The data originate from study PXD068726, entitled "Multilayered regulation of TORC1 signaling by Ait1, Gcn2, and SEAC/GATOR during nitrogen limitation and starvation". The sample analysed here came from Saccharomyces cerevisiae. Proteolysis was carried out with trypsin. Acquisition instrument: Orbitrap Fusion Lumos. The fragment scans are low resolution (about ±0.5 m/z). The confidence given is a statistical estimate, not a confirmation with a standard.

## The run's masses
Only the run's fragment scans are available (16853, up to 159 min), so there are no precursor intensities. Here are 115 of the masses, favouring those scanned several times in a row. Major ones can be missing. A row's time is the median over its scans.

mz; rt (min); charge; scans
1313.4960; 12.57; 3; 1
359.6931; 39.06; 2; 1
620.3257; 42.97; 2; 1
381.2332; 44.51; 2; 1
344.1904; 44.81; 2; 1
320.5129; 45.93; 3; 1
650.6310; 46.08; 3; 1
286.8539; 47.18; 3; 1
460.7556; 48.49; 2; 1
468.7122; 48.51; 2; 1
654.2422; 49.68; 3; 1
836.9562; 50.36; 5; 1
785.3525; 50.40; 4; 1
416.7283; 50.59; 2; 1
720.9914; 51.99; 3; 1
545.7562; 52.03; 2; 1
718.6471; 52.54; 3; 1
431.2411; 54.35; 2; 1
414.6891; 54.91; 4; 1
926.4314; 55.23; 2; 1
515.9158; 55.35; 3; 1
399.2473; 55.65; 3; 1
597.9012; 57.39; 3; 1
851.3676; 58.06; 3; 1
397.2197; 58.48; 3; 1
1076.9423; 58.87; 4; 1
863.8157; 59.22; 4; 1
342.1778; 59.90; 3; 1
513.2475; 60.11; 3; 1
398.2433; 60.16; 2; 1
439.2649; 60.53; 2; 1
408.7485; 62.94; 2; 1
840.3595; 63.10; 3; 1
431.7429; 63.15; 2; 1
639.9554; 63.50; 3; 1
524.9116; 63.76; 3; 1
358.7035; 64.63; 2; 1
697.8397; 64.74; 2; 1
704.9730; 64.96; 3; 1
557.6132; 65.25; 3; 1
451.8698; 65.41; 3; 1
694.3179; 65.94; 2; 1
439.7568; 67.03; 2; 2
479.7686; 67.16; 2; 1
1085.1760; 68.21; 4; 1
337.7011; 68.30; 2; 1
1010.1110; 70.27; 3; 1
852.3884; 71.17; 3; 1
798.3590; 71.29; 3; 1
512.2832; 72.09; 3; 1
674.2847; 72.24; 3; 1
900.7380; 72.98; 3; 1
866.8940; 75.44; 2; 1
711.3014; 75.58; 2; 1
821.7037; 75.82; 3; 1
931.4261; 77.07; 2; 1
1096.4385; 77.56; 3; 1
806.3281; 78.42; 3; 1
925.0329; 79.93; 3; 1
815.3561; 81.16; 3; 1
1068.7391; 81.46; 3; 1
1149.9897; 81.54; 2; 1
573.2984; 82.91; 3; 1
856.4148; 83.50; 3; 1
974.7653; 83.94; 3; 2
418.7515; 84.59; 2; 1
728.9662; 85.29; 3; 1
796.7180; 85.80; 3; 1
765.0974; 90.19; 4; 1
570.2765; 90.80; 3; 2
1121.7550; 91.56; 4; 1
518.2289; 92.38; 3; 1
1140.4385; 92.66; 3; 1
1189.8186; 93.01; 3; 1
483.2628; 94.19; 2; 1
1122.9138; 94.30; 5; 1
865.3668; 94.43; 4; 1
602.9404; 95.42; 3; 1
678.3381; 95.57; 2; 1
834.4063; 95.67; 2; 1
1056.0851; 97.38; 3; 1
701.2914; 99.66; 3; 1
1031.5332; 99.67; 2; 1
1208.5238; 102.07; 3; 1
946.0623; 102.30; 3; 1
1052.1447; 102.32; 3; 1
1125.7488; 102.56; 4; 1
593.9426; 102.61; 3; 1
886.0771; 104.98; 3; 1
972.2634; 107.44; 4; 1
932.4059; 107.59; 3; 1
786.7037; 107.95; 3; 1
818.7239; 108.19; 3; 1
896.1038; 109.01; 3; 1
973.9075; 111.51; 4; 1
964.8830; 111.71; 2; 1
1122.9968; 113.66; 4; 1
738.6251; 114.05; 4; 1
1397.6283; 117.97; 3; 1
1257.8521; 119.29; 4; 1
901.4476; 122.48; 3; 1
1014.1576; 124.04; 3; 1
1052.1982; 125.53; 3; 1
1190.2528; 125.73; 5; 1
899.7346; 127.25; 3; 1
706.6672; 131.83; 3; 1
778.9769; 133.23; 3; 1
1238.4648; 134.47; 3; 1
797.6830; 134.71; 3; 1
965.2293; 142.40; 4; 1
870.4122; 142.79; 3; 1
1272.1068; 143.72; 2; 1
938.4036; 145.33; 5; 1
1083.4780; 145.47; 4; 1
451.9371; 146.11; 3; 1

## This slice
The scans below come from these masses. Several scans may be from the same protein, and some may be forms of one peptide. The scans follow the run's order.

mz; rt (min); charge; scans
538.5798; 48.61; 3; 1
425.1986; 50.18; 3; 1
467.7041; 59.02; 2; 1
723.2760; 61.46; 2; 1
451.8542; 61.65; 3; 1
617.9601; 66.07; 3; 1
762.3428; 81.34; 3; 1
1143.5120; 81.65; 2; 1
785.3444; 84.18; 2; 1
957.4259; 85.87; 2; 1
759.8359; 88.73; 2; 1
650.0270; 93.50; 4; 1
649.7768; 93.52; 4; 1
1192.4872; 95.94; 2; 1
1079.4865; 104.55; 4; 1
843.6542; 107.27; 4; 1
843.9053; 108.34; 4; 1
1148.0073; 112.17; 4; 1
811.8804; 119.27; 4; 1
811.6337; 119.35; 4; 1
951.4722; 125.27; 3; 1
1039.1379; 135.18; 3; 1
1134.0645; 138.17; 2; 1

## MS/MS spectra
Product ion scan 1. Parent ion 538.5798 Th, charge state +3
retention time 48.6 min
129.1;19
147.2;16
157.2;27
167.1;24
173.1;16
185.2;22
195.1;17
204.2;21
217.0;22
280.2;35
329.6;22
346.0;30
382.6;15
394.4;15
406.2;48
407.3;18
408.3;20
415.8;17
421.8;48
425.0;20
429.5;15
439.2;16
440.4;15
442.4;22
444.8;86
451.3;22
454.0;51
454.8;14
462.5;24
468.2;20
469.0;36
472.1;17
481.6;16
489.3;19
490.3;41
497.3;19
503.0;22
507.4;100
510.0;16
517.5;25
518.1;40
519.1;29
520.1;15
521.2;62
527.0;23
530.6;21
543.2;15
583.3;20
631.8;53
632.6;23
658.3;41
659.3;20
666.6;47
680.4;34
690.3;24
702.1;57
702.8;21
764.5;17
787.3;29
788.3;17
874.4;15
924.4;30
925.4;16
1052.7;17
Peak assignments: y4 = 406.2, y5 = 521.2, y6 = 658.3, y6^2 = 329.6, y7 = 787.3, y7^2 = 394.4, y8 = 924.4, y9^2 = 527.0, y10^2 = 583.3, y11^2 = 631.8, y11^3 = 421.8, b2 = 185.2, b6 = 690.3, y12-98^2 = 666.6, b2-18 = 167.1, a2 or y1-18 = 157.2, y4 M+1 = 407.3, y6 M+1 = 659.3, y7 M+1 = 788.3, y8 M+1 = 925.4
Possible sequences:
  IAS[Phospho]PIQHEHDSGSR (confidence 0.99)
From: Trehalose synthase complex regulatory subunit TSL1 (TSL1, P38427)

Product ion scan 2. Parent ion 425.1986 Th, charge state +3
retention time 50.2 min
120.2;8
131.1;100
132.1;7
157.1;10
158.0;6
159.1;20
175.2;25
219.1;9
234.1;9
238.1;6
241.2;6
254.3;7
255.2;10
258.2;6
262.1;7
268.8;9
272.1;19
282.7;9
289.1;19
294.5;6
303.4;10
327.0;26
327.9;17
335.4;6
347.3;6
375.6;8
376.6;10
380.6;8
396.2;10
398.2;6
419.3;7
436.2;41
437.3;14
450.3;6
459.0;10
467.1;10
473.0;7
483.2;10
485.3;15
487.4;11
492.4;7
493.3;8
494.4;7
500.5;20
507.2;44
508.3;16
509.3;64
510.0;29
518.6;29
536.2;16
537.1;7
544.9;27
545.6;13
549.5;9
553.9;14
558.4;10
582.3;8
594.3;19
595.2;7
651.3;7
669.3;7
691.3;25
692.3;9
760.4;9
Peak assignments: y1 = 175.2, y2 = 289.1, y3 = 436.2, y4 = 507.2, y4^2 = 254.3, y5 = 594.3, y6 = 691.3, y9^2 = 558.4, b2 = 159.1, b9^2 = 493.3, y1-18 = 157.1, y2-17 = 272.1, y7-98 = 760.4, y7-98^2 = 380.6, y9-98^2 = 509.3, y10-98^2 = 544.9, b4-18 = 398.2, b6-98 = 582.3, b7-98 = 669.3, b7-98^2 = 335.4, a2 = 131.1, imm. F = 120.2, y3 M+1 = 437.3, y4 M+1 = 508.3, y5 M+1 = 595.2, y6 M+1 = 692.3
Possible sequences:
  SATRS[Phospho]PSAFNR (confidence 0.90)
  SAT[Phospho]RSPSAFNR (confidence 0.05)
These differ only in where the modification sits.
From: Trehalose synthase complex regulatory subunit TSL1 (TSL1, P38427)

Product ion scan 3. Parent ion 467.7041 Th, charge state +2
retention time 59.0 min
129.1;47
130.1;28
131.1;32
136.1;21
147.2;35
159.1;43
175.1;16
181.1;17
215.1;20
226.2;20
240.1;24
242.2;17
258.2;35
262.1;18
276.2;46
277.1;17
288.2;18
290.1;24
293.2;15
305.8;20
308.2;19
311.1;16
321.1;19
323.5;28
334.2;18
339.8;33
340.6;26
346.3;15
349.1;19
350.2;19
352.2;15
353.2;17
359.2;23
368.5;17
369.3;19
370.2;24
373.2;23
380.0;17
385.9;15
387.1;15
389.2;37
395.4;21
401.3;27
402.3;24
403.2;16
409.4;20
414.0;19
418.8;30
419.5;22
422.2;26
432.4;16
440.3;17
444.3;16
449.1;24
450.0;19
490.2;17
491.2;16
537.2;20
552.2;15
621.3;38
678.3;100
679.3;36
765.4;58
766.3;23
Peak assignments: y1 = 147.2, y2 = 276.2, y3 = 389.2, y4 = 552.2, y7^2 = 432.4, b2 = 159.1, y1-18 = 129.1, y5-98 = 621.3, y6-98 = 678.3, y6-98^2 = 339.8, y7-98 = 765.4, a2 = 131.1, precursor-98^2 = 418.8, imm. Y = 136.1, y6-98 M+1 = 679.3, y7-98 M+1 = 766.3
Possible sequences:
  ASGS[Phospho]YLEK (confidence 0.95)
  AS[Phospho]GSYLEK (confidence 0.05)
These differ only in where the modification sits.
From: Serine/threonine-protein kinase YPK3 (YPK3, P38070)

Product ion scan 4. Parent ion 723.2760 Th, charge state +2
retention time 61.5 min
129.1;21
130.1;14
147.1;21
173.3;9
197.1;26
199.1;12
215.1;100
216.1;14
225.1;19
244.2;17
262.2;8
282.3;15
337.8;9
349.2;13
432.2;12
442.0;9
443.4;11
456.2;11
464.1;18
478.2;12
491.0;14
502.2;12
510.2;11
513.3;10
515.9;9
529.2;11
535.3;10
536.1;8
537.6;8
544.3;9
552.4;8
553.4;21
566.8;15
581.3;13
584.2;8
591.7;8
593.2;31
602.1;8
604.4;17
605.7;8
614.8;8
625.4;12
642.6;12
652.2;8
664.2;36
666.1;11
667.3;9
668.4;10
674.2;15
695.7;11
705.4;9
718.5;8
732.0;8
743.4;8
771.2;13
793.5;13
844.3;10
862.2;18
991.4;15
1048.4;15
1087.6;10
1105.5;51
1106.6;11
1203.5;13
Peak assignments: y1 = 147.1, y2 = 262.2, y3 = 349.2, y4 = 464.1, y5 = 593.2, y6 = 664.2, y7 = 793.5, y11 = 1203.5, y11^2 = 602.1, y1-18 = 129.1, y2-18 = 244.2, y9-98 = 991.4, y10-98 = 1048.4, y11-98 = 1105.5, y11-98^2 = 553.4, b2-18 = 225.1, a2 = 215.1, precursor-98^2 = 674.2, y11-98 M+1 = 1106.6
Possible sequences:
  EIGGES[Phospho]EAEDSDK (confidence 0.99)
From: Vacuolar protein sorting-associated protein VTA1 (VTA1, Q06263)

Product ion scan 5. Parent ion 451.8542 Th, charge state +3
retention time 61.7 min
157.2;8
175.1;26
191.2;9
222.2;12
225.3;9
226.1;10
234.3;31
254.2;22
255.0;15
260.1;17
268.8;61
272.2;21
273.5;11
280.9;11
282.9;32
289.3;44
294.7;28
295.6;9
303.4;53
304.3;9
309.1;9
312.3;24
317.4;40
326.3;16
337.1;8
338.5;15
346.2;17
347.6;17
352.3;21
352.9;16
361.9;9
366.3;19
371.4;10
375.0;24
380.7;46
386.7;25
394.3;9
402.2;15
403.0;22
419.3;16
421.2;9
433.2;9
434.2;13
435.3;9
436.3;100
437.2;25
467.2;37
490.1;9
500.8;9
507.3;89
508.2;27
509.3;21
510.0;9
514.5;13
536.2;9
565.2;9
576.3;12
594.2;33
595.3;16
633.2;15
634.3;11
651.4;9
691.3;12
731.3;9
Compared with scan 2, the neutral mass is about 79.97 Da heavier. Recurring here: scan 2's y1, y2, y3, y4 and y6.
Peak assignments: y1 = 175.1, y2 = 289.3, y3 = 436.3, y4 = 507.3, y6 = 691.3, y6^2 = 346.2, b6^2 = 380.7, y2-17 = 272.2, b5-98 = 565.2, y5 or y10^2 = 594.2, y3 M+1 = 437.2, y4 M+1 = 508.2
Possible sequences:
  S[Phospho]ATRS[Phospho]PSAFNR (confidence 0.85)
  S[Phospho]AT[Phospho]RSPSAFNR (confidence 0.10)
  SAT[Phospho]RS[Phospho]PSAFNR (confidence 0.05)
These differ only in where the modification sits.
From: Trehalose synthase complex regulatory subunit TSL1 (TSL1, P38427)

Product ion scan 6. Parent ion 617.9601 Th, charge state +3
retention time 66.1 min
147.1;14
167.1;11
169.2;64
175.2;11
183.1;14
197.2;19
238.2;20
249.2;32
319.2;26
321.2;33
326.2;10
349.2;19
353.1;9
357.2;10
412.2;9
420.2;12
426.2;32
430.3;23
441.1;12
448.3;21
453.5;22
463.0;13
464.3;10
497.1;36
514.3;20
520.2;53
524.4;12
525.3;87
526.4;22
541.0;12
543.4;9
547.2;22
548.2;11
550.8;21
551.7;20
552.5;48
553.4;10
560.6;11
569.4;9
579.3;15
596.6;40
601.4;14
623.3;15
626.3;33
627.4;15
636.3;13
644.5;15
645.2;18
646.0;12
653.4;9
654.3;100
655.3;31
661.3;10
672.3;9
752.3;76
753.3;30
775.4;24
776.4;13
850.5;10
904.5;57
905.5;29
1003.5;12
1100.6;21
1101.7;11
Peak assignments: y1 = 147.1, y3 = 319.2, y4 = 448.3, y6 = 661.3, y7 = 775.4, y8 = 904.5, y9 = 1003.5, y10 = 1100.6, y10^2 = 550.8, b3 = 357.2, b5 = 623.3, b6 = 752.3, b10^2 = 596.6, b11^2 = 653.4, b5-98 = 525.3, b8-98 = 850.5, b4-98 or b8-98^2 = 426.2, y5 or b10-98^2 = 547.2, b5-98 M+1 = 526.4, b6 M+1 = 753.3, y7 M+1 = 776.4, y8 M+1 = 905.5, y10 M+1 = 1101.7
Possible sequences:
  RAES[Phospho]VEPVENNVETAK (confidence 0.99)
From: Protein SPP41 (SPP41, P38904)

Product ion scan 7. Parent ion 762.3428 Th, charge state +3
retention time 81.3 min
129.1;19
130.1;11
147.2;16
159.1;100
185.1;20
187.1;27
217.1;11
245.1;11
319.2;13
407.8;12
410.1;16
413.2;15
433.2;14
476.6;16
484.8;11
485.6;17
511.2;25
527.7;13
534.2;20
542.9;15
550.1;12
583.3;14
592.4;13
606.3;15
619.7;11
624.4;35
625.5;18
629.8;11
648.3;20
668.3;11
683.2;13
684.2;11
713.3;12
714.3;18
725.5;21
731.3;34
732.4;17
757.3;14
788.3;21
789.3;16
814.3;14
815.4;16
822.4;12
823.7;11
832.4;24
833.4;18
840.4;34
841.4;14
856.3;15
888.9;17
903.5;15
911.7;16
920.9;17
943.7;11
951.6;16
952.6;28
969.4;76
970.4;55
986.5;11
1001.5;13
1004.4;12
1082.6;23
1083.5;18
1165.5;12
Peak assignments: y1 = 147.2, y3 = 319.2, y4 = 433.2, y4^2 = 217.1, y5 = 534.2, y6 = 648.3, y9 = 1001.5, b2 = 159.1, b4 = 410.1, b5 = 511.2, b6 = 624.4, b7 = 725.5, b8 = 840.4, b9 = 969.4, b10 = 1082.6, b11^2 = 592.4, y1-18 = 129.1, y7-98 = 731.3, y8-98 = 832.4, y9-98 = 903.5, y10-98 = 1004.4, b6-18 = 606.3, b11-18^2 = 583.3, a3 or y2-17 = 245.1, b8-18 or y15-18^2 = 822.4, b6 M+1 = 625.5, y7-98 M+1 = 732.4, b8 M+1 = 841.4, b9 M+1 = 970.4, b10 M+1 = 1083.5
Possible sequences:
  SANHTLTDELTTATT[Phospho]NTNGDK (confidence 0.65)
  SANHTLTDELTTAT[Phospho]TNTNGDK (confidence 0.25)
These differ only in where the modification sits.
From: GTP-binding protein RHO5 (RHO5, P53879)

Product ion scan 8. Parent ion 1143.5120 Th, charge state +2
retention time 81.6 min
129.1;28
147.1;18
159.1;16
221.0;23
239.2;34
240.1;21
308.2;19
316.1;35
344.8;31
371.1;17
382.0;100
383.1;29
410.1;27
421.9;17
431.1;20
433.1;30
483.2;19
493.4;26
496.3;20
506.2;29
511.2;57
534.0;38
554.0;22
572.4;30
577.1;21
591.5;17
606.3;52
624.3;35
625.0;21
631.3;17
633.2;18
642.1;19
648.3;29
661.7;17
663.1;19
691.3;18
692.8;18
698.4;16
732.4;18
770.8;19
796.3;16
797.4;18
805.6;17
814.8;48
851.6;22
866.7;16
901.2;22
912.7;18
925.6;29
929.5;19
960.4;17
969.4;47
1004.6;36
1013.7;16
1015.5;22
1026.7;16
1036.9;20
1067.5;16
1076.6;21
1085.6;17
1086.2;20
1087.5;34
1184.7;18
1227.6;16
Peak assignments: y1 = 147.1, y4 = 433.1, y6 = 648.3, b2 = 159.1, b4 = 410.1, b5 = 511.2, b6 = 624.3, b9 = 969.4, y1-18 = 129.1, b6-18 = 606.3, a5 = 483.2
Possible sequences:
  SANHTLTDELTTAT[Phospho]TNTNGDK isolated at M+1 (confidence 0.30)
  SANHTLTDELTT[Phospho]ATTNTNGDK isolated at M+1 (confidence 0.25)
  SANHTLTDELTTATT[Phospho]NTNGDK isolated at M+1 (confidence 0.20)
  SANHTLTDELT[Phospho]TATTNTNGDK isolated at M+1 (confidence 0.15)
These differ only in where the modification sits.
From: GTP-binding protein RHO5 (RHO5, P53879)

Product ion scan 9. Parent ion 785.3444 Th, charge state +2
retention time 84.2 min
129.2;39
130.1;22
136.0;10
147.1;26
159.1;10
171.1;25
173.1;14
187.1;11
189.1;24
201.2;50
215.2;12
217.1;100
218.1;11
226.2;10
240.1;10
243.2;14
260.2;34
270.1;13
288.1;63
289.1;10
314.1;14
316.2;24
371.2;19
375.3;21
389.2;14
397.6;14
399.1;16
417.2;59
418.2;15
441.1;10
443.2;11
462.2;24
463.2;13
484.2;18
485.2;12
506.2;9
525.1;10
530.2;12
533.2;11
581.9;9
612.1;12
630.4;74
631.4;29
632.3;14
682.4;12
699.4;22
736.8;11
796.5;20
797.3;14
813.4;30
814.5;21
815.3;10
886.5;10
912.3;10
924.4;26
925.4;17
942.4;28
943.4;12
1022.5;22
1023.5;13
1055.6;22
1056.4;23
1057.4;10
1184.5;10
Peak assignments: y1 = 147.1, y3 = 375.3, y4 = 462.2, y5 = 533.2, y6 = 630.4, y7 = 797.3, b2 = 217.1, b3 = 288.1, b4 = 417.2, b5 = 530.2, y1-18 = 129.2, y2-17 = 243.2, y7-98 = 699.4, y8-98 = 813.4, y9-98 = 942.4, y10-98 = 1055.6, b3-18 = 270.1, a2 = 189.1, a4 = 389.2, a8 = 912.3, y2 or a3 = 260.2, b4-18 or y7^2 = 399.1, b4 M+1 = 418.2, y6 M+1 = 631.4, y9-98 M+1 = 943.4
Possible sequences:
  TDAEIENS[Phospho]PASDLK (confidence 0.99)
From: Methionine aminopeptidase 2 (MAP2, P38174)

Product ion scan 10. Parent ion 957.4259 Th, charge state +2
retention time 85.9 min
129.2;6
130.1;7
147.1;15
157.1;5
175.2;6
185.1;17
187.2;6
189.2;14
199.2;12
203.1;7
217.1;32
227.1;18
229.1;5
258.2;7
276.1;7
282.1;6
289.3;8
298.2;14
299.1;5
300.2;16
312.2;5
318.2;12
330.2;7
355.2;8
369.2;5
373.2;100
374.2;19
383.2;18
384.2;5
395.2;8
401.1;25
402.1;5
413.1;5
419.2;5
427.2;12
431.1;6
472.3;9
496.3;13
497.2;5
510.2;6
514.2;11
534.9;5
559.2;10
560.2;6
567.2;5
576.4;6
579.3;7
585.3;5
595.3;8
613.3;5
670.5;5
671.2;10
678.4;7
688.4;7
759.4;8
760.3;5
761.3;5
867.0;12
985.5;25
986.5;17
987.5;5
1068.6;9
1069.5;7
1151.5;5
Peak assignments: y1 = 147.1, y2 = 276.1, y3 = 373.2, y4 = 472.3, y5 = 559.2, y6 = 688.4, y7 = 759.4, y9 = 985.5, b2 = 217.1, b3 = 318.2, b4 = 419.2, y1-18 = 129.2, y1-17 = 130.1, y2-18 = 258.2, y3-18 = 355.2, y10-98 = 1068.6, y10-98^2 = 534.9, y11-98^2 = 585.3, b2-18 = 199.2, b3-18 = 300.2, b4-18 = 401.1, b5-18 = 514.2, a2 = 189.2, y3 M+1 = 374.2, y7 M+1 = 760.3, y9 M+1 = 986.5, y10-98 M+1 = 1069.5
Possible sequences:
  SETTLDTT[Phospho]PEAESVPEK (confidence 0.95)
From: Coatomer subunit gamma (SEC21, P32074)

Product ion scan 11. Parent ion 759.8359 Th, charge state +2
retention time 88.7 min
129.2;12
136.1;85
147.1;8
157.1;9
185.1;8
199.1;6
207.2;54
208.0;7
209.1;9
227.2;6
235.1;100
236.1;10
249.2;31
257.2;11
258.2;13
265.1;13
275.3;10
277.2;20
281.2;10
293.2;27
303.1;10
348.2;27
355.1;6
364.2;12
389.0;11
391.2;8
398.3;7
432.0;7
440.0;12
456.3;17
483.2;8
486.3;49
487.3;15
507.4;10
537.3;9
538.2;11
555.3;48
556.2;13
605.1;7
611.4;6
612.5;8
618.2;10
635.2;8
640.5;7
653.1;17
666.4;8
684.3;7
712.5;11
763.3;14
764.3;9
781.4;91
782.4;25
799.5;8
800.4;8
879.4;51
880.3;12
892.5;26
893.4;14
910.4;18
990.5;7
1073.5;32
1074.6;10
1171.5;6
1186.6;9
Peak assignments: y1 = 147.1, y2 = 275.3, y4 = 486.3, y5 = 653.1, y7 = 879.4, y9 = 1171.5, b2 = 235.1, b3 = 348.2, y2-18 = 257.2, y2-17 = 258.2, y5-98 = 555.3, y5-18 = 635.2, y6-98 = 684.3, y7-98 = 781.4, y7-98^2 = 391.2, y8-98 = 910.4, y8-18 = 990.5, y9-98 = 1073.5, y9-98^2 = 537.3, y10-98 = 1186.6, a2 = 207.2, a4 = 483.2, y4 M+1 = 487.3, y5-98 M+1 = 556.2, y7 M+1 = 880.3, y9-98 M+1 = 1074.6
Possible sequences:
  YAIYEPES[Phospho]PNQK (confidence 0.99)
From: GTP-binding protein RHO5 (RHO5, P53879)

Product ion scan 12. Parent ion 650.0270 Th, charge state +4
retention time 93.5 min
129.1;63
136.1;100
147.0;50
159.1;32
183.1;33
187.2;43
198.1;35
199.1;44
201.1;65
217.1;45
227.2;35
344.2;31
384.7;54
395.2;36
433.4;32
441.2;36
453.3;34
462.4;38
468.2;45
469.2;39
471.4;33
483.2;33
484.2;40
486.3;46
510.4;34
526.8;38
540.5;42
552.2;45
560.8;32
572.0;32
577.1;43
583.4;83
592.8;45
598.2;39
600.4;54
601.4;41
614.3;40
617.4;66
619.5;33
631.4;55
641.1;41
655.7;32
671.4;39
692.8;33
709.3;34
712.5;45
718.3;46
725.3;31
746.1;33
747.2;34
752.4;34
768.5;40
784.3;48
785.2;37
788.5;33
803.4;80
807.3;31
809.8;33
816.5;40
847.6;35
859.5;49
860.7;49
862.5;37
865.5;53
Peak assignments: y1 = 147.0, y4 = 468.2, y5 = 583.4, y11^2 = 617.4, y13^2 = 718.3, b2 = 217.1, b5 = 598.2, b6 = 784.3, b13-98^2 = 712.5, imm. Y = 136.1, imm. W = 159.1
Possible sequences:
  SEDHEWPLS[Phospho]DSSASQNYDAHLK isolated at M+1 (confidence 0.35)
  SEDHEWPLSDS[Phospho]SASQNYDAHLK isolated at M+1 (confidence 0.30)
  SEDHEWPLSDSS[Phospho]ASQNYDAHLK isolated at M+1 (confidence 0.20)
  SEDHEWPLSDSSAS[Phospho]QNYDAHLK isolated at M+1 (confidence 0.10)
These differ only in where the modification sits.
From: Protein SPP41 (SPP41, P38904)

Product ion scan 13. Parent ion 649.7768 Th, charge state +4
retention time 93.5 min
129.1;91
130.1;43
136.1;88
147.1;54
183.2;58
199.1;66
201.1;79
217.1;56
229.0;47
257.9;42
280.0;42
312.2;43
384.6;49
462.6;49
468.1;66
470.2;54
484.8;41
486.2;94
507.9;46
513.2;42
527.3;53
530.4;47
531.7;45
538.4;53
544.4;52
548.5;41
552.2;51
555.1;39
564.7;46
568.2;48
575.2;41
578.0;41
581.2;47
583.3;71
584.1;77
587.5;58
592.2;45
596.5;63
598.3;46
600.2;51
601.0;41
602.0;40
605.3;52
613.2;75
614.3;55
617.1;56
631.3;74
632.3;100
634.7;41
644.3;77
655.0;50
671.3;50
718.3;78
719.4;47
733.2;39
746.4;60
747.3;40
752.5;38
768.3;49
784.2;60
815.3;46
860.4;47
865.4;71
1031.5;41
Peak assignments: y1 = 147.1, y5 = 583.3, y6 = 746.4, y7 = 860.4, y13^2 = 718.3, b2 = 217.1, y1-18 = 129.1, imm. Y = 136.1
Possible sequences:
  SEDHEWPLS[Phospho]DSSASQNYDAHLK (confidence 0.70)
  SEDHEWPLSDS[Phospho]SASQNYDAHLK (confidence 0.15)
  SEDHEWPLSDSS[Phospho]ASQNYDAHLK (confidence 0.05)
These differ only in where the modification sits.
From: Protein SPP41 (SPP41, P38904)

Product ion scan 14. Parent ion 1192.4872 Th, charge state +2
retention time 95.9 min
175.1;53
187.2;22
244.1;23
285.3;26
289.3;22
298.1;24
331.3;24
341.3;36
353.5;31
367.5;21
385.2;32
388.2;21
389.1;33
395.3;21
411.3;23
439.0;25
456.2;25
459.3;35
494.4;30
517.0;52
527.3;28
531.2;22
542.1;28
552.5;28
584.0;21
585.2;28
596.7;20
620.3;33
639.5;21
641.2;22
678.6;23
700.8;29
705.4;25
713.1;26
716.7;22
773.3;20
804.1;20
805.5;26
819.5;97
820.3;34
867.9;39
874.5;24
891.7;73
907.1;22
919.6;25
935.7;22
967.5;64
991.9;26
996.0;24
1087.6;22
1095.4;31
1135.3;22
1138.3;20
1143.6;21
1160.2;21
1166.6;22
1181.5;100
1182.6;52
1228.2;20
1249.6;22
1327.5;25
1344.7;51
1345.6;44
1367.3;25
Peak assignments: y1 = 175.1, y2 = 289.3, y3 = 388.2, y4 = 459.3, y7 = 819.5, y10 = 1181.5, y11 = 1344.7, y15^2 = 891.7, b11 = 773.3, y11-17 = 1327.5, b7-18 = 456.2, b8-18 = 527.3, y7 M+1 = 820.3, y10 M+1 = 1182.6, y11 M+1 = 1345.6
Possible sequences:
  GAGGGSSAGNGS[Phospho]VYSC[Carbamidomethyl]DSLC[Carbamidomethyl]AVNR isolated at M+1 (confidence 0.65)
  GAGGGSS[Phospho]AGNGSVYSC[Carbamidomethyl]DSLC[Carbamidomethyl]AVNR isolated at M+1 (confidence 0.15)
  GAGGGS[Phospho]SAGNGSVYSC[Carbamidomethyl]DSLC[Carbamidomethyl]AVNR isolated at M+1 (confidence 0.10)
These differ only in where the modification sits.
From: Putative Xaa-Pro aminopeptidase FRA1 (FRA1, Q07825)

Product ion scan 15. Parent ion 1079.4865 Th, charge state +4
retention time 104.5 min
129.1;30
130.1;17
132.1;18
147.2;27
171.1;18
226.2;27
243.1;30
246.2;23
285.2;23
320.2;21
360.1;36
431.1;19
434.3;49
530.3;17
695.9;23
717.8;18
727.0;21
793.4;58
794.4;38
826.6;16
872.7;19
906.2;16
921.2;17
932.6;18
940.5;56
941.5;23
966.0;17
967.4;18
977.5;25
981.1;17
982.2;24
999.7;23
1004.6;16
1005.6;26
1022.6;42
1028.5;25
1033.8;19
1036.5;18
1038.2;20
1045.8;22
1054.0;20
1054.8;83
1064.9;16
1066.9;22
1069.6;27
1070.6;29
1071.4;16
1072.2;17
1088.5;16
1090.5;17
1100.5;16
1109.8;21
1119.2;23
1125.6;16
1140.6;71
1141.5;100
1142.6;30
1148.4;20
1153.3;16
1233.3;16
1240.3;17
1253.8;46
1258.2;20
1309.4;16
Peak assignments: y1 = 147.2, y2 = 246.2, y4 = 434.3, y7 = 793.4, y8 = 940.5, y9 = 1069.6, y10 = 1140.6, y11 = 1253.8, y12^2 = 695.9, y18^2 = 1005.6, y19^2 = 1054.0, y23^3 = 872.7, y26^3 = 982.2, b4 = 431.1, y1-18 = 129.1, b2-18 = 171.1, b3-18 = 285.2, b10-98 = 1100.5, precursor-98^4 = 1054.8, y7 M+1 = 794.4, y8 M+1 = 941.5
Possible sequences:
  STNQS[Phospho]NENDQSSLSQHNEKPGSAQFEHIAEFPFDSTVK (confidence 0.25)
  STNQSNENDQSS[Phospho]LSQHNEKPGSAQFEHIAEFPFDSTVK (confidence 0.15)
  STNQSNENDQSSLS[Phospho]QHNEKPGSAQFEHIAEFPFDSTVK (confidence 0.15)
  STNQSNENDQS[Phospho]SLSQHNEKPGSAQFEHIAEFPFDSTVK (confidence 0.15)
These differ only in where the modification sits.
From: Sodium/potassium exporting P-type ATPase 1 (ENA1, P13587) (or a close relative), if the peptide is right

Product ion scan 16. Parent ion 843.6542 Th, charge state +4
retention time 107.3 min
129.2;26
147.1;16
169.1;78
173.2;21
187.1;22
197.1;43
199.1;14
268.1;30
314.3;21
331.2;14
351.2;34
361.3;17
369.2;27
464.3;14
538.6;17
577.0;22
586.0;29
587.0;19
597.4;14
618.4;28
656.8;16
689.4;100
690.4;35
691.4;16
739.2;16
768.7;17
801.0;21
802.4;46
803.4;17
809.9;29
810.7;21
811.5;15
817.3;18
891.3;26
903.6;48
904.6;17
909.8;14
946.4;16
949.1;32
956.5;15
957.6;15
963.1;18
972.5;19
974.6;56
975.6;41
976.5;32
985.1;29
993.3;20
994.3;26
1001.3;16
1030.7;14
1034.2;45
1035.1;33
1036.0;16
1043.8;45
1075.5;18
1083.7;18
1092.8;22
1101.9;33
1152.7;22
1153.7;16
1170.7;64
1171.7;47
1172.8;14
Peak assignments: y1 = 147.1, y3 = 361.3, y5 = 618.4, y6 = 689.4, y7 = 802.4, y8 = 903.6, y9 = 974.6, y11 = 1170.7, y11^2 = 586.0, y19^2 = 1034.2, b3 = 314.3, b8 = 817.3, b9 = 946.4, b10 = 1075.5, b18^2 = 1001.3, b20^2 = 1101.9, y11-18 = 1152.7, y19-98^2 = 985.1, b15-98^2 = 809.9, b17-18^2 = 949.1, b2^2 or y1-18 = 129.2, y6 M+1 = 690.4, y7 M+1 = 803.4, y8 M+1 = 904.6, y9 M+1 = 975.6, y11 M+1 = 1171.7
Possible sequences:
  KKGSGEDDEEETETT[Phospho]PTSTVPVATIAQETLK (confidence 0.60)
  KKGSGEDDEEET[Phospho]ETTPTSTVPVATIAQETLK (confidence 0.10)
  KKGSGEDDEEETET[Phospho]TPTSTVPVATIAQETLK (confidence 0.10)
  KKGSGEDDEEETETTPTS[Phospho]TVPVATIAQETLK (confidence 0.05)
These differ only in where the modification sits.
From: Cap-associated protein CAF20 (CAF20, P12962)

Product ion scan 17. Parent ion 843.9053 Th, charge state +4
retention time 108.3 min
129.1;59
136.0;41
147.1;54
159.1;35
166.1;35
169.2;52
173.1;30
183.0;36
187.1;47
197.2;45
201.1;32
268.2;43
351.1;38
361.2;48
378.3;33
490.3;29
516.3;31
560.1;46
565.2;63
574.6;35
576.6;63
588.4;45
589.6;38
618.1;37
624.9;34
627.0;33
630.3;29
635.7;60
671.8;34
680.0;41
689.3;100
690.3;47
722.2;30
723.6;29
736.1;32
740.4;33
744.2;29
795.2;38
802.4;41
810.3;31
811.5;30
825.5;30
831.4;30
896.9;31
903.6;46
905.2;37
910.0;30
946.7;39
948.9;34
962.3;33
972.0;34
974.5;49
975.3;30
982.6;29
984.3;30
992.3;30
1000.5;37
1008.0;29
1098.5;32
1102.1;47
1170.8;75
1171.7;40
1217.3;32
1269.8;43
Peak assignments: y1 = 147.1, y3 = 361.2, y4 = 490.3, y5 = 618.1, y6 = 689.3, y7 = 802.4, y8 = 903.6, y9 = 974.5, y11 = 1170.8, y12 = 1269.8, b4^2 = 201.1, y17-18^2 = 910.0, b2^2 or y1-18 = 129.1, y6 M+1 = 690.3, y11 M+1 = 1171.7
Possible sequences:
  KKGSGEDDEEETETT[Phospho]PTSTVPVATIAQETLK isolated at M+1 (confidence 0.35)
  KKGSGEDDEEET[Phospho]ETTPTSTVPVATIAQETLK isolated at M+1 (confidence 0.15)
  KKGS[Phospho]GEDDEEETETTPTSTVPVATIAQETLK isolated at M+1 (confidence 0.10)
  KKGSGEDDEEETET[Phospho]TPTSTVPVATIAQETLK isolated at M+1 (confidence 0.10)
These differ only in where the modification sits.
From: Cap-associated protein CAF20 (CAF20, P12962), if the peptide is right

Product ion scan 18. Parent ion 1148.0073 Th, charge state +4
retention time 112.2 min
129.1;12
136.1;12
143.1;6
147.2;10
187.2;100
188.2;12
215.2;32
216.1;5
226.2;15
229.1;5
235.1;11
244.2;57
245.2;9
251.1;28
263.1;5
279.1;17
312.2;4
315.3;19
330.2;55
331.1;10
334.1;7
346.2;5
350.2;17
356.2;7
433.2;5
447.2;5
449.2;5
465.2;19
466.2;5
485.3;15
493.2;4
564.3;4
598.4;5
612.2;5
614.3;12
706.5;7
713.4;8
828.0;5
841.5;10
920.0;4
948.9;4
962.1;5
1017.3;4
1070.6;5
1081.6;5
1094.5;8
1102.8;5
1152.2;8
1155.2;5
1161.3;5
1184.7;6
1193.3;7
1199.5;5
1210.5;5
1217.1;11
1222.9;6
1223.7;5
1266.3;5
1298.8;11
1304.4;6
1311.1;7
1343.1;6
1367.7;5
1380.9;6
Peak assignments: y1 = 147.2, y2 = 244.2, y3 = 315.3, y5 = 485.3, y6 = 614.3, y7 = 713.4, y8 = 841.5, y10 = 1070.6, y11 = 1184.7, y12 = 1298.8, y15^2 = 828.0, y20^2 = 1152.2, b2 = 215.2, b3 = 330.2, b4 = 493.2, b5 = 564.3, y1-18 = 129.1, y2-18 = 226.2, y17-98^2 = 920.0, b3-18 = 312.2, a2 = 187.2, a4 = 465.2, imm. Y = 136.1
Possible sequences:
  TLDYADFADDSEEIKDEDVDHQTS[Phospho]DLENNNNDKVEGLAPK (confidence 0.60)
  TLDYADFADDSEEIKDEDVDHQT[Phospho]SDLENNNNDKVEGLAPK (confidence 0.20)
  TLDYADFADDS[Phospho]EEIKDEDVDHQTSDLENNNNDKVEGLAPK (confidence 0.15)
These differ only in where the modification sits.
From: Vacuolar protein sorting-associated protein VTA1 (VTA1, Q06263)

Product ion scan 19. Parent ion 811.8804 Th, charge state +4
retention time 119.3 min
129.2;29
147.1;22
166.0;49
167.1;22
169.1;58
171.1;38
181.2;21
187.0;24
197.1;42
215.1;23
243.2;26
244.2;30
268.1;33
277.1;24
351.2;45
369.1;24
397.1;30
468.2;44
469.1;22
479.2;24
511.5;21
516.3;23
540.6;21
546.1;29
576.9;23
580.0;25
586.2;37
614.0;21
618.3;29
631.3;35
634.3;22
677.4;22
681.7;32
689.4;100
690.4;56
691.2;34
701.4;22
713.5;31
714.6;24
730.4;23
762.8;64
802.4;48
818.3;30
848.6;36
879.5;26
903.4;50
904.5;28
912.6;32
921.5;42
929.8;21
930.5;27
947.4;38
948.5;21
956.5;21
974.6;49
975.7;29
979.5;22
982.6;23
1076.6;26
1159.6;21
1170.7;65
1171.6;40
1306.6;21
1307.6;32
Peak assignments: y1 = 147.1, y3^2 = 181.2, y5 = 618.3, y6 = 689.4, y7 = 802.4, y8 = 903.4, y9 = 974.6, y11 = 1170.7, b8 = 818.3, b9 = 947.4, b12 = 1306.6, y1-18 = 129.2, y2-17 = 243.2, y9-18 = 956.5, b2-17 = 169.1, y6 M+1 = 690.4, y8 M+1 = 904.5, b9 M+1 = 948.5, y9 M+1 = 975.7, y11 M+1 = 1171.6
Possible sequences:
  KGSGEDDEEETETT[Phospho]PTSTVPVATIAQETLK isolated at M+1 (confidence 0.45)
  KGSGEDDEEETETTPTS[Phospho]TVPVATIAQETLK isolated at M+1 (confidence 0.15)
  KGSGEDDEEETETTPT[Phospho]STVPVATIAQETLK isolated at M+1 (confidence 0.10)
  KGSGEDDEEETET[Phospho]TPTSTVPVATIAQETLK isolated at M+1 (confidence 0.10)
These differ only in where the modification sits.
From: Cap-associated protein CAF20 (CAF20, P12962), if the peptide is right

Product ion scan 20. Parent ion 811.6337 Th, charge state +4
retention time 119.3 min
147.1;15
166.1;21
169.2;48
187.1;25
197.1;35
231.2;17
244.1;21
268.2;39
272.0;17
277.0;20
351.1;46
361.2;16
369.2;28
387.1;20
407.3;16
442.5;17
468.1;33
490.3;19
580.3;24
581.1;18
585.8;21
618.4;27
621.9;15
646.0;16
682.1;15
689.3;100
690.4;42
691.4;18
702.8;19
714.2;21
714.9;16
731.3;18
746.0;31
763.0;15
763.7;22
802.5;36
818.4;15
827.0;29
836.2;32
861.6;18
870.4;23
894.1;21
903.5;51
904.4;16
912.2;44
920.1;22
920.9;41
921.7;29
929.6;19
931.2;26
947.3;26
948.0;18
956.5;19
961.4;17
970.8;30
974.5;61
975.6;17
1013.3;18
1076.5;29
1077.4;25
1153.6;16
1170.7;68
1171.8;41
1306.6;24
Peak assignments: y1 = 147.1, y3 = 361.2, y4 = 490.3, y5 = 618.4, y6 = 689.3, y7 = 802.5, y8 = 903.5, y9 = 974.5, y11 = 1170.7, y11^2 = 585.8, b4^2 = 166.1, b8 = 818.4, b9 = 947.3, b10 = 1076.5, b12 = 1306.6, b16^2 = 894.1, y9-18 = 956.5, y11-17 = 1153.6, b14-98^2 = 746.0, y6 M+1 = 690.4, y8 M+1 = 904.4, y9 M+1 = 975.6, b10 M+1 = 1077.4, y11 M+1 = 1171.8
Possible sequences:
  KGSGEDDEEETETT[Phospho]PTSTVPVATIAQETLK (confidence 0.50)
  KGSGEDDEEETETTPTS[Phospho]TVPVATIAQETLK (confidence 0.15)
  KGSGEDDEEETETTPT[Phospho]STVPVATIAQETLK (confidence 0.10)
  KGSGEDDEEETET[Phospho]TPTSTVPVATIAQETLK (confidence 0.10)
These differ only in where the modification sits.
From: Cap-associated protein CAF20 (CAF20, P12962)

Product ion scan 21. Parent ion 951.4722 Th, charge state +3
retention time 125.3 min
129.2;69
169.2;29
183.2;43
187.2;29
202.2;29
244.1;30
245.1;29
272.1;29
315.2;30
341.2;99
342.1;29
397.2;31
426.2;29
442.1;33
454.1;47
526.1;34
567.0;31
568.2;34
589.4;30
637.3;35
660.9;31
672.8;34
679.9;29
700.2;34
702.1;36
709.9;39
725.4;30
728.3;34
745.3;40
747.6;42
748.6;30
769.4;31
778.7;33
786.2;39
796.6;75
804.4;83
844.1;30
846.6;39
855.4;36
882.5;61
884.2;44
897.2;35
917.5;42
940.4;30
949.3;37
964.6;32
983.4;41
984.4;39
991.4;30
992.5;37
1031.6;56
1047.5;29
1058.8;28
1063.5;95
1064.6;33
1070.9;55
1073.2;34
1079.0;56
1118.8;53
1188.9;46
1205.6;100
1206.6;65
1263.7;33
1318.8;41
Peak assignments: y6 = 747.6, y7 = 804.4, y8 = 917.5, y9 = 1031.6, y11 = 1205.6, y12 = 1318.8, b3 = 397.2, b7-98 = 769.4, b8-98 = 882.5, y11 M+1 = 1206.6
Possible sequences:
  T[Phospho]NTNRLSITPQDIISSNIGENELSR (confidence 0.75)
  TNTNRLS[Phospho]ITPQDIISSNIGENELSR (confidence 0.10)
  TNTNRLSIT[Phospho]PQDIISSNIGENELSR (confidence 0.05)
These differ only in where the modification sits.
From: Serine/threonine-protein kinase YPK3 (YPK3, P38070)

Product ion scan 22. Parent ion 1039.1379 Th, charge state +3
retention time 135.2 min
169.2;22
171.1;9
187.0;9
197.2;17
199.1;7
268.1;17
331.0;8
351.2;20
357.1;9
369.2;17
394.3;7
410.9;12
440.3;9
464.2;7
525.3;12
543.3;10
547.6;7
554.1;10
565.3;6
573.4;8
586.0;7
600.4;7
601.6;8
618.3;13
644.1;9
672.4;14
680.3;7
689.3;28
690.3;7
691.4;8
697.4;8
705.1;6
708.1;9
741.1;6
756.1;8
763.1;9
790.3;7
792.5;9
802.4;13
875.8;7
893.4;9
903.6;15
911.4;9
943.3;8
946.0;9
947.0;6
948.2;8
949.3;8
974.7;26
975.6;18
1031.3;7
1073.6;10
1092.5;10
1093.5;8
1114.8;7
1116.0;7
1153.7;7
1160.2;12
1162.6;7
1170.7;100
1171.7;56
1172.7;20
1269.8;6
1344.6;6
Peak assignments: y5 = 618.3, y6 = 689.3, y7 = 802.4, y8 = 903.6, y9 = 974.7, y10 = 1073.6, y11 = 1170.7, y11^2 = 586.0, y12 = 1269.8, b4 = 331.0, b9 = 948.2, b10^2 = 525.3, y5-18 = 600.4, y11-17 = 1153.7, b6-18 = 543.3, b10-18 = 1031.3, y6-17 or b7-18 = 672.4, y9 M+1 = 975.6, y11 M+1 = 1171.7
Possible sequences:
  GSGEDDEEETETT[Phospho]PTSTVPVATIAQETLK (confidence 0.35)
  GSGEDDEEETET[Phospho]TPTSTVPVATIAQETLK (confidence 0.15)
  GSGEDDEEETETTPTS[Phospho]TVPVATIAQETLK (confidence 0.15)
  GSGEDDEEET[Phospho]ETTPTSTVPVATIAQETLK (confidence 0.10)
These differ only in where the modification sits.
From: Cap-associated protein CAF20 (CAF20, P12962), if the peptide is right

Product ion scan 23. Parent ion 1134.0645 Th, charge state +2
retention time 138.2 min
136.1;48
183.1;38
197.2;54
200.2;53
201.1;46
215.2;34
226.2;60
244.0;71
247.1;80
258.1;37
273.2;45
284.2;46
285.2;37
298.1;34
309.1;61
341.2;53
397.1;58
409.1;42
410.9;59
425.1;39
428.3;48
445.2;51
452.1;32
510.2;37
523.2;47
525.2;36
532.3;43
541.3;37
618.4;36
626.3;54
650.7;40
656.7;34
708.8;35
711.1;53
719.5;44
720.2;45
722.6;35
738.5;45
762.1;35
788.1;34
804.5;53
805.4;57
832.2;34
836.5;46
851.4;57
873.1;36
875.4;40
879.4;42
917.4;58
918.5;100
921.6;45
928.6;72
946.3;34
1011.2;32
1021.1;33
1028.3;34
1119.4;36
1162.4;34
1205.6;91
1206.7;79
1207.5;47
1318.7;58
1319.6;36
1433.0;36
Peak assignments: y5 = 618.4, y7 = 804.5, y8 = 917.4, y11 = 1205.6, y12 = 1318.7, b2-18 = 183.1, y11 M+1 = 1206.7, y12 M+1 = 1319.6
Possible sequences:
  LSIT[Phospho]PQDIISSNIGENELSR isolated at M+1 (confidence 0.75)
  LS[Phospho]ITPQDIISSNIGENELSR isolated at M+1 (confidence 0.10)
These differ only in where the modification sits.
From: Serine/threonine-protein kinase YPK3 (YPK3, P38070)

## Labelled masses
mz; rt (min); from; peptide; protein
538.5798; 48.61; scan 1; IAS[Phospho]PIQHEHDSGSR; TSL1
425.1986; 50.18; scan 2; SATRS[Phospho]PSAFNR (site uncertain); TSL1
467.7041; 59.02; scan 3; ASGS[Phospho]YLEK (site uncertain); YPK3
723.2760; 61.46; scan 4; EIGGES[Phospho]EAEDSDK; VTA1
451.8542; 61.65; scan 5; S[Phospho]ATRS[Phospho]PSAFNR (site uncertain); TSL1
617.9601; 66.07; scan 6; RAES[Phospho]VEPVENNVETAK; SPP41
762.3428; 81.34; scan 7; SANHTLTDELTTATT[Phospho]NTNGDK (site uncertain); RHO5
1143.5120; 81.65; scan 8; SANHTLTDELTTAT[Phospho]TNTNGDK isolated at M+1 (site uncertain); RHO5
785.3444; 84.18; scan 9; TDAEIENS[Phospho]PASDLK; MAP2
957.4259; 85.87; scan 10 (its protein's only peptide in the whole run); SETTLDTT[Phospho]PEAESVPEK; SEC21 (rests on one peptide)
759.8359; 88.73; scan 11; YAIYEPES[Phospho]PNQK; RHO5
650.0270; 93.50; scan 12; SEDHEWPLS[Phospho]DSSASQNYDAHLK isolated at M+1 (site uncertain); SPP41
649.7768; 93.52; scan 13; SEDHEWPLS[Phospho]DSSASQNYDAHLK (site uncertain); SPP41
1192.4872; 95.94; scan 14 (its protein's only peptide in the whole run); GAGGGSSAGNGS[Phospho]VYSC[Carbamidomethyl]DSLC[Carbamidomethyl]AVNR isolated at M+1 (site uncertain); FRA1 (rests on one peptide)
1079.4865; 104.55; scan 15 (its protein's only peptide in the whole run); STNQS[Phospho]NENDQSSLSQHNEKPGSAQFEHIAEFPFDSTVK (only a guess); ENA1 (or a close relative), if the peptide is right (rests on one peptide)
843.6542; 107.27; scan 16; KKGSGEDDEEETETT[Phospho]PTSTVPVATIAQETLK (site uncertain); CAF20
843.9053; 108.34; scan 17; KKGSGEDDEEETETT[Phospho]PTSTVPVATIAQETLK isolated at M+1 (only a guess); CAF20, if the peptide is right
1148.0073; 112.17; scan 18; TLDYADFADDSEEIKDEDVDHQTS[Phospho]DLENNNNDKVEGLAPK (site uncertain); VTA1
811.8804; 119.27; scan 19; KGSGEDDEEETETT[Phospho]PTSTVPVATIAQETLK isolated at M+1 (only a guess); CAF20, if the peptide is right
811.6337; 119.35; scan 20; KGSGEDDEEETETT[Phospho]PTSTVPVATIAQETLK (site uncertain); CAF20
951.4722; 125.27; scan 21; T[Phospho]NTNRLSITPQDIISSNIGENELSR (site uncertain); YPK3
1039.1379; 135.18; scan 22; GSGEDDEEETETT[Phospho]PTSTVPVATIAQETLK (only a guess); CAF20, if the peptide is right
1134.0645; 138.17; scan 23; LSIT[Phospho]PQDIISSNIGENELSR isolated at M+1 (site uncertain); YPK3

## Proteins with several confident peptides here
- Scans 1, 2 and 5: 2 peptides of Trehalose synthase complex regulatory subunit TSL1 (TSL1, P38427). These scans cover residues 73-83 and 145-158 of its 1098 residues.
- Scans 3, 21 and 23: 3 peptides of Serine/threonine-protein kinase YPK3 (YPK3, P38070). These scans cover residues 99-123 and 516-523 of its 525 residues.
- Scans 4 and 18: 2 peptides of Vacuolar protein sorting-associated protein VTA1 (VTA1, Q06263). These scans cover residues 62-74 and 173-212 of its 330 residues.
- Scans 6, 12 and 13: 2 peptides of Protein SPP41 (SPP41, P38904). These scans cover residues 761-782 and 1011-1026 of its 1435 residues.
- Scans 7, 8 and 11: 2 peptides of GTP-binding protein RHO5 (RHO5, P53879). These scans cover residues 216-248 of its 331 residues.
- Scans 16 and 20: 2 peptides of Cap-associated protein CAF20 (CAF20, P12962). These scans cover residues 88-118 of its 161 residues. Scans 17, 19 and 22 may belong here too.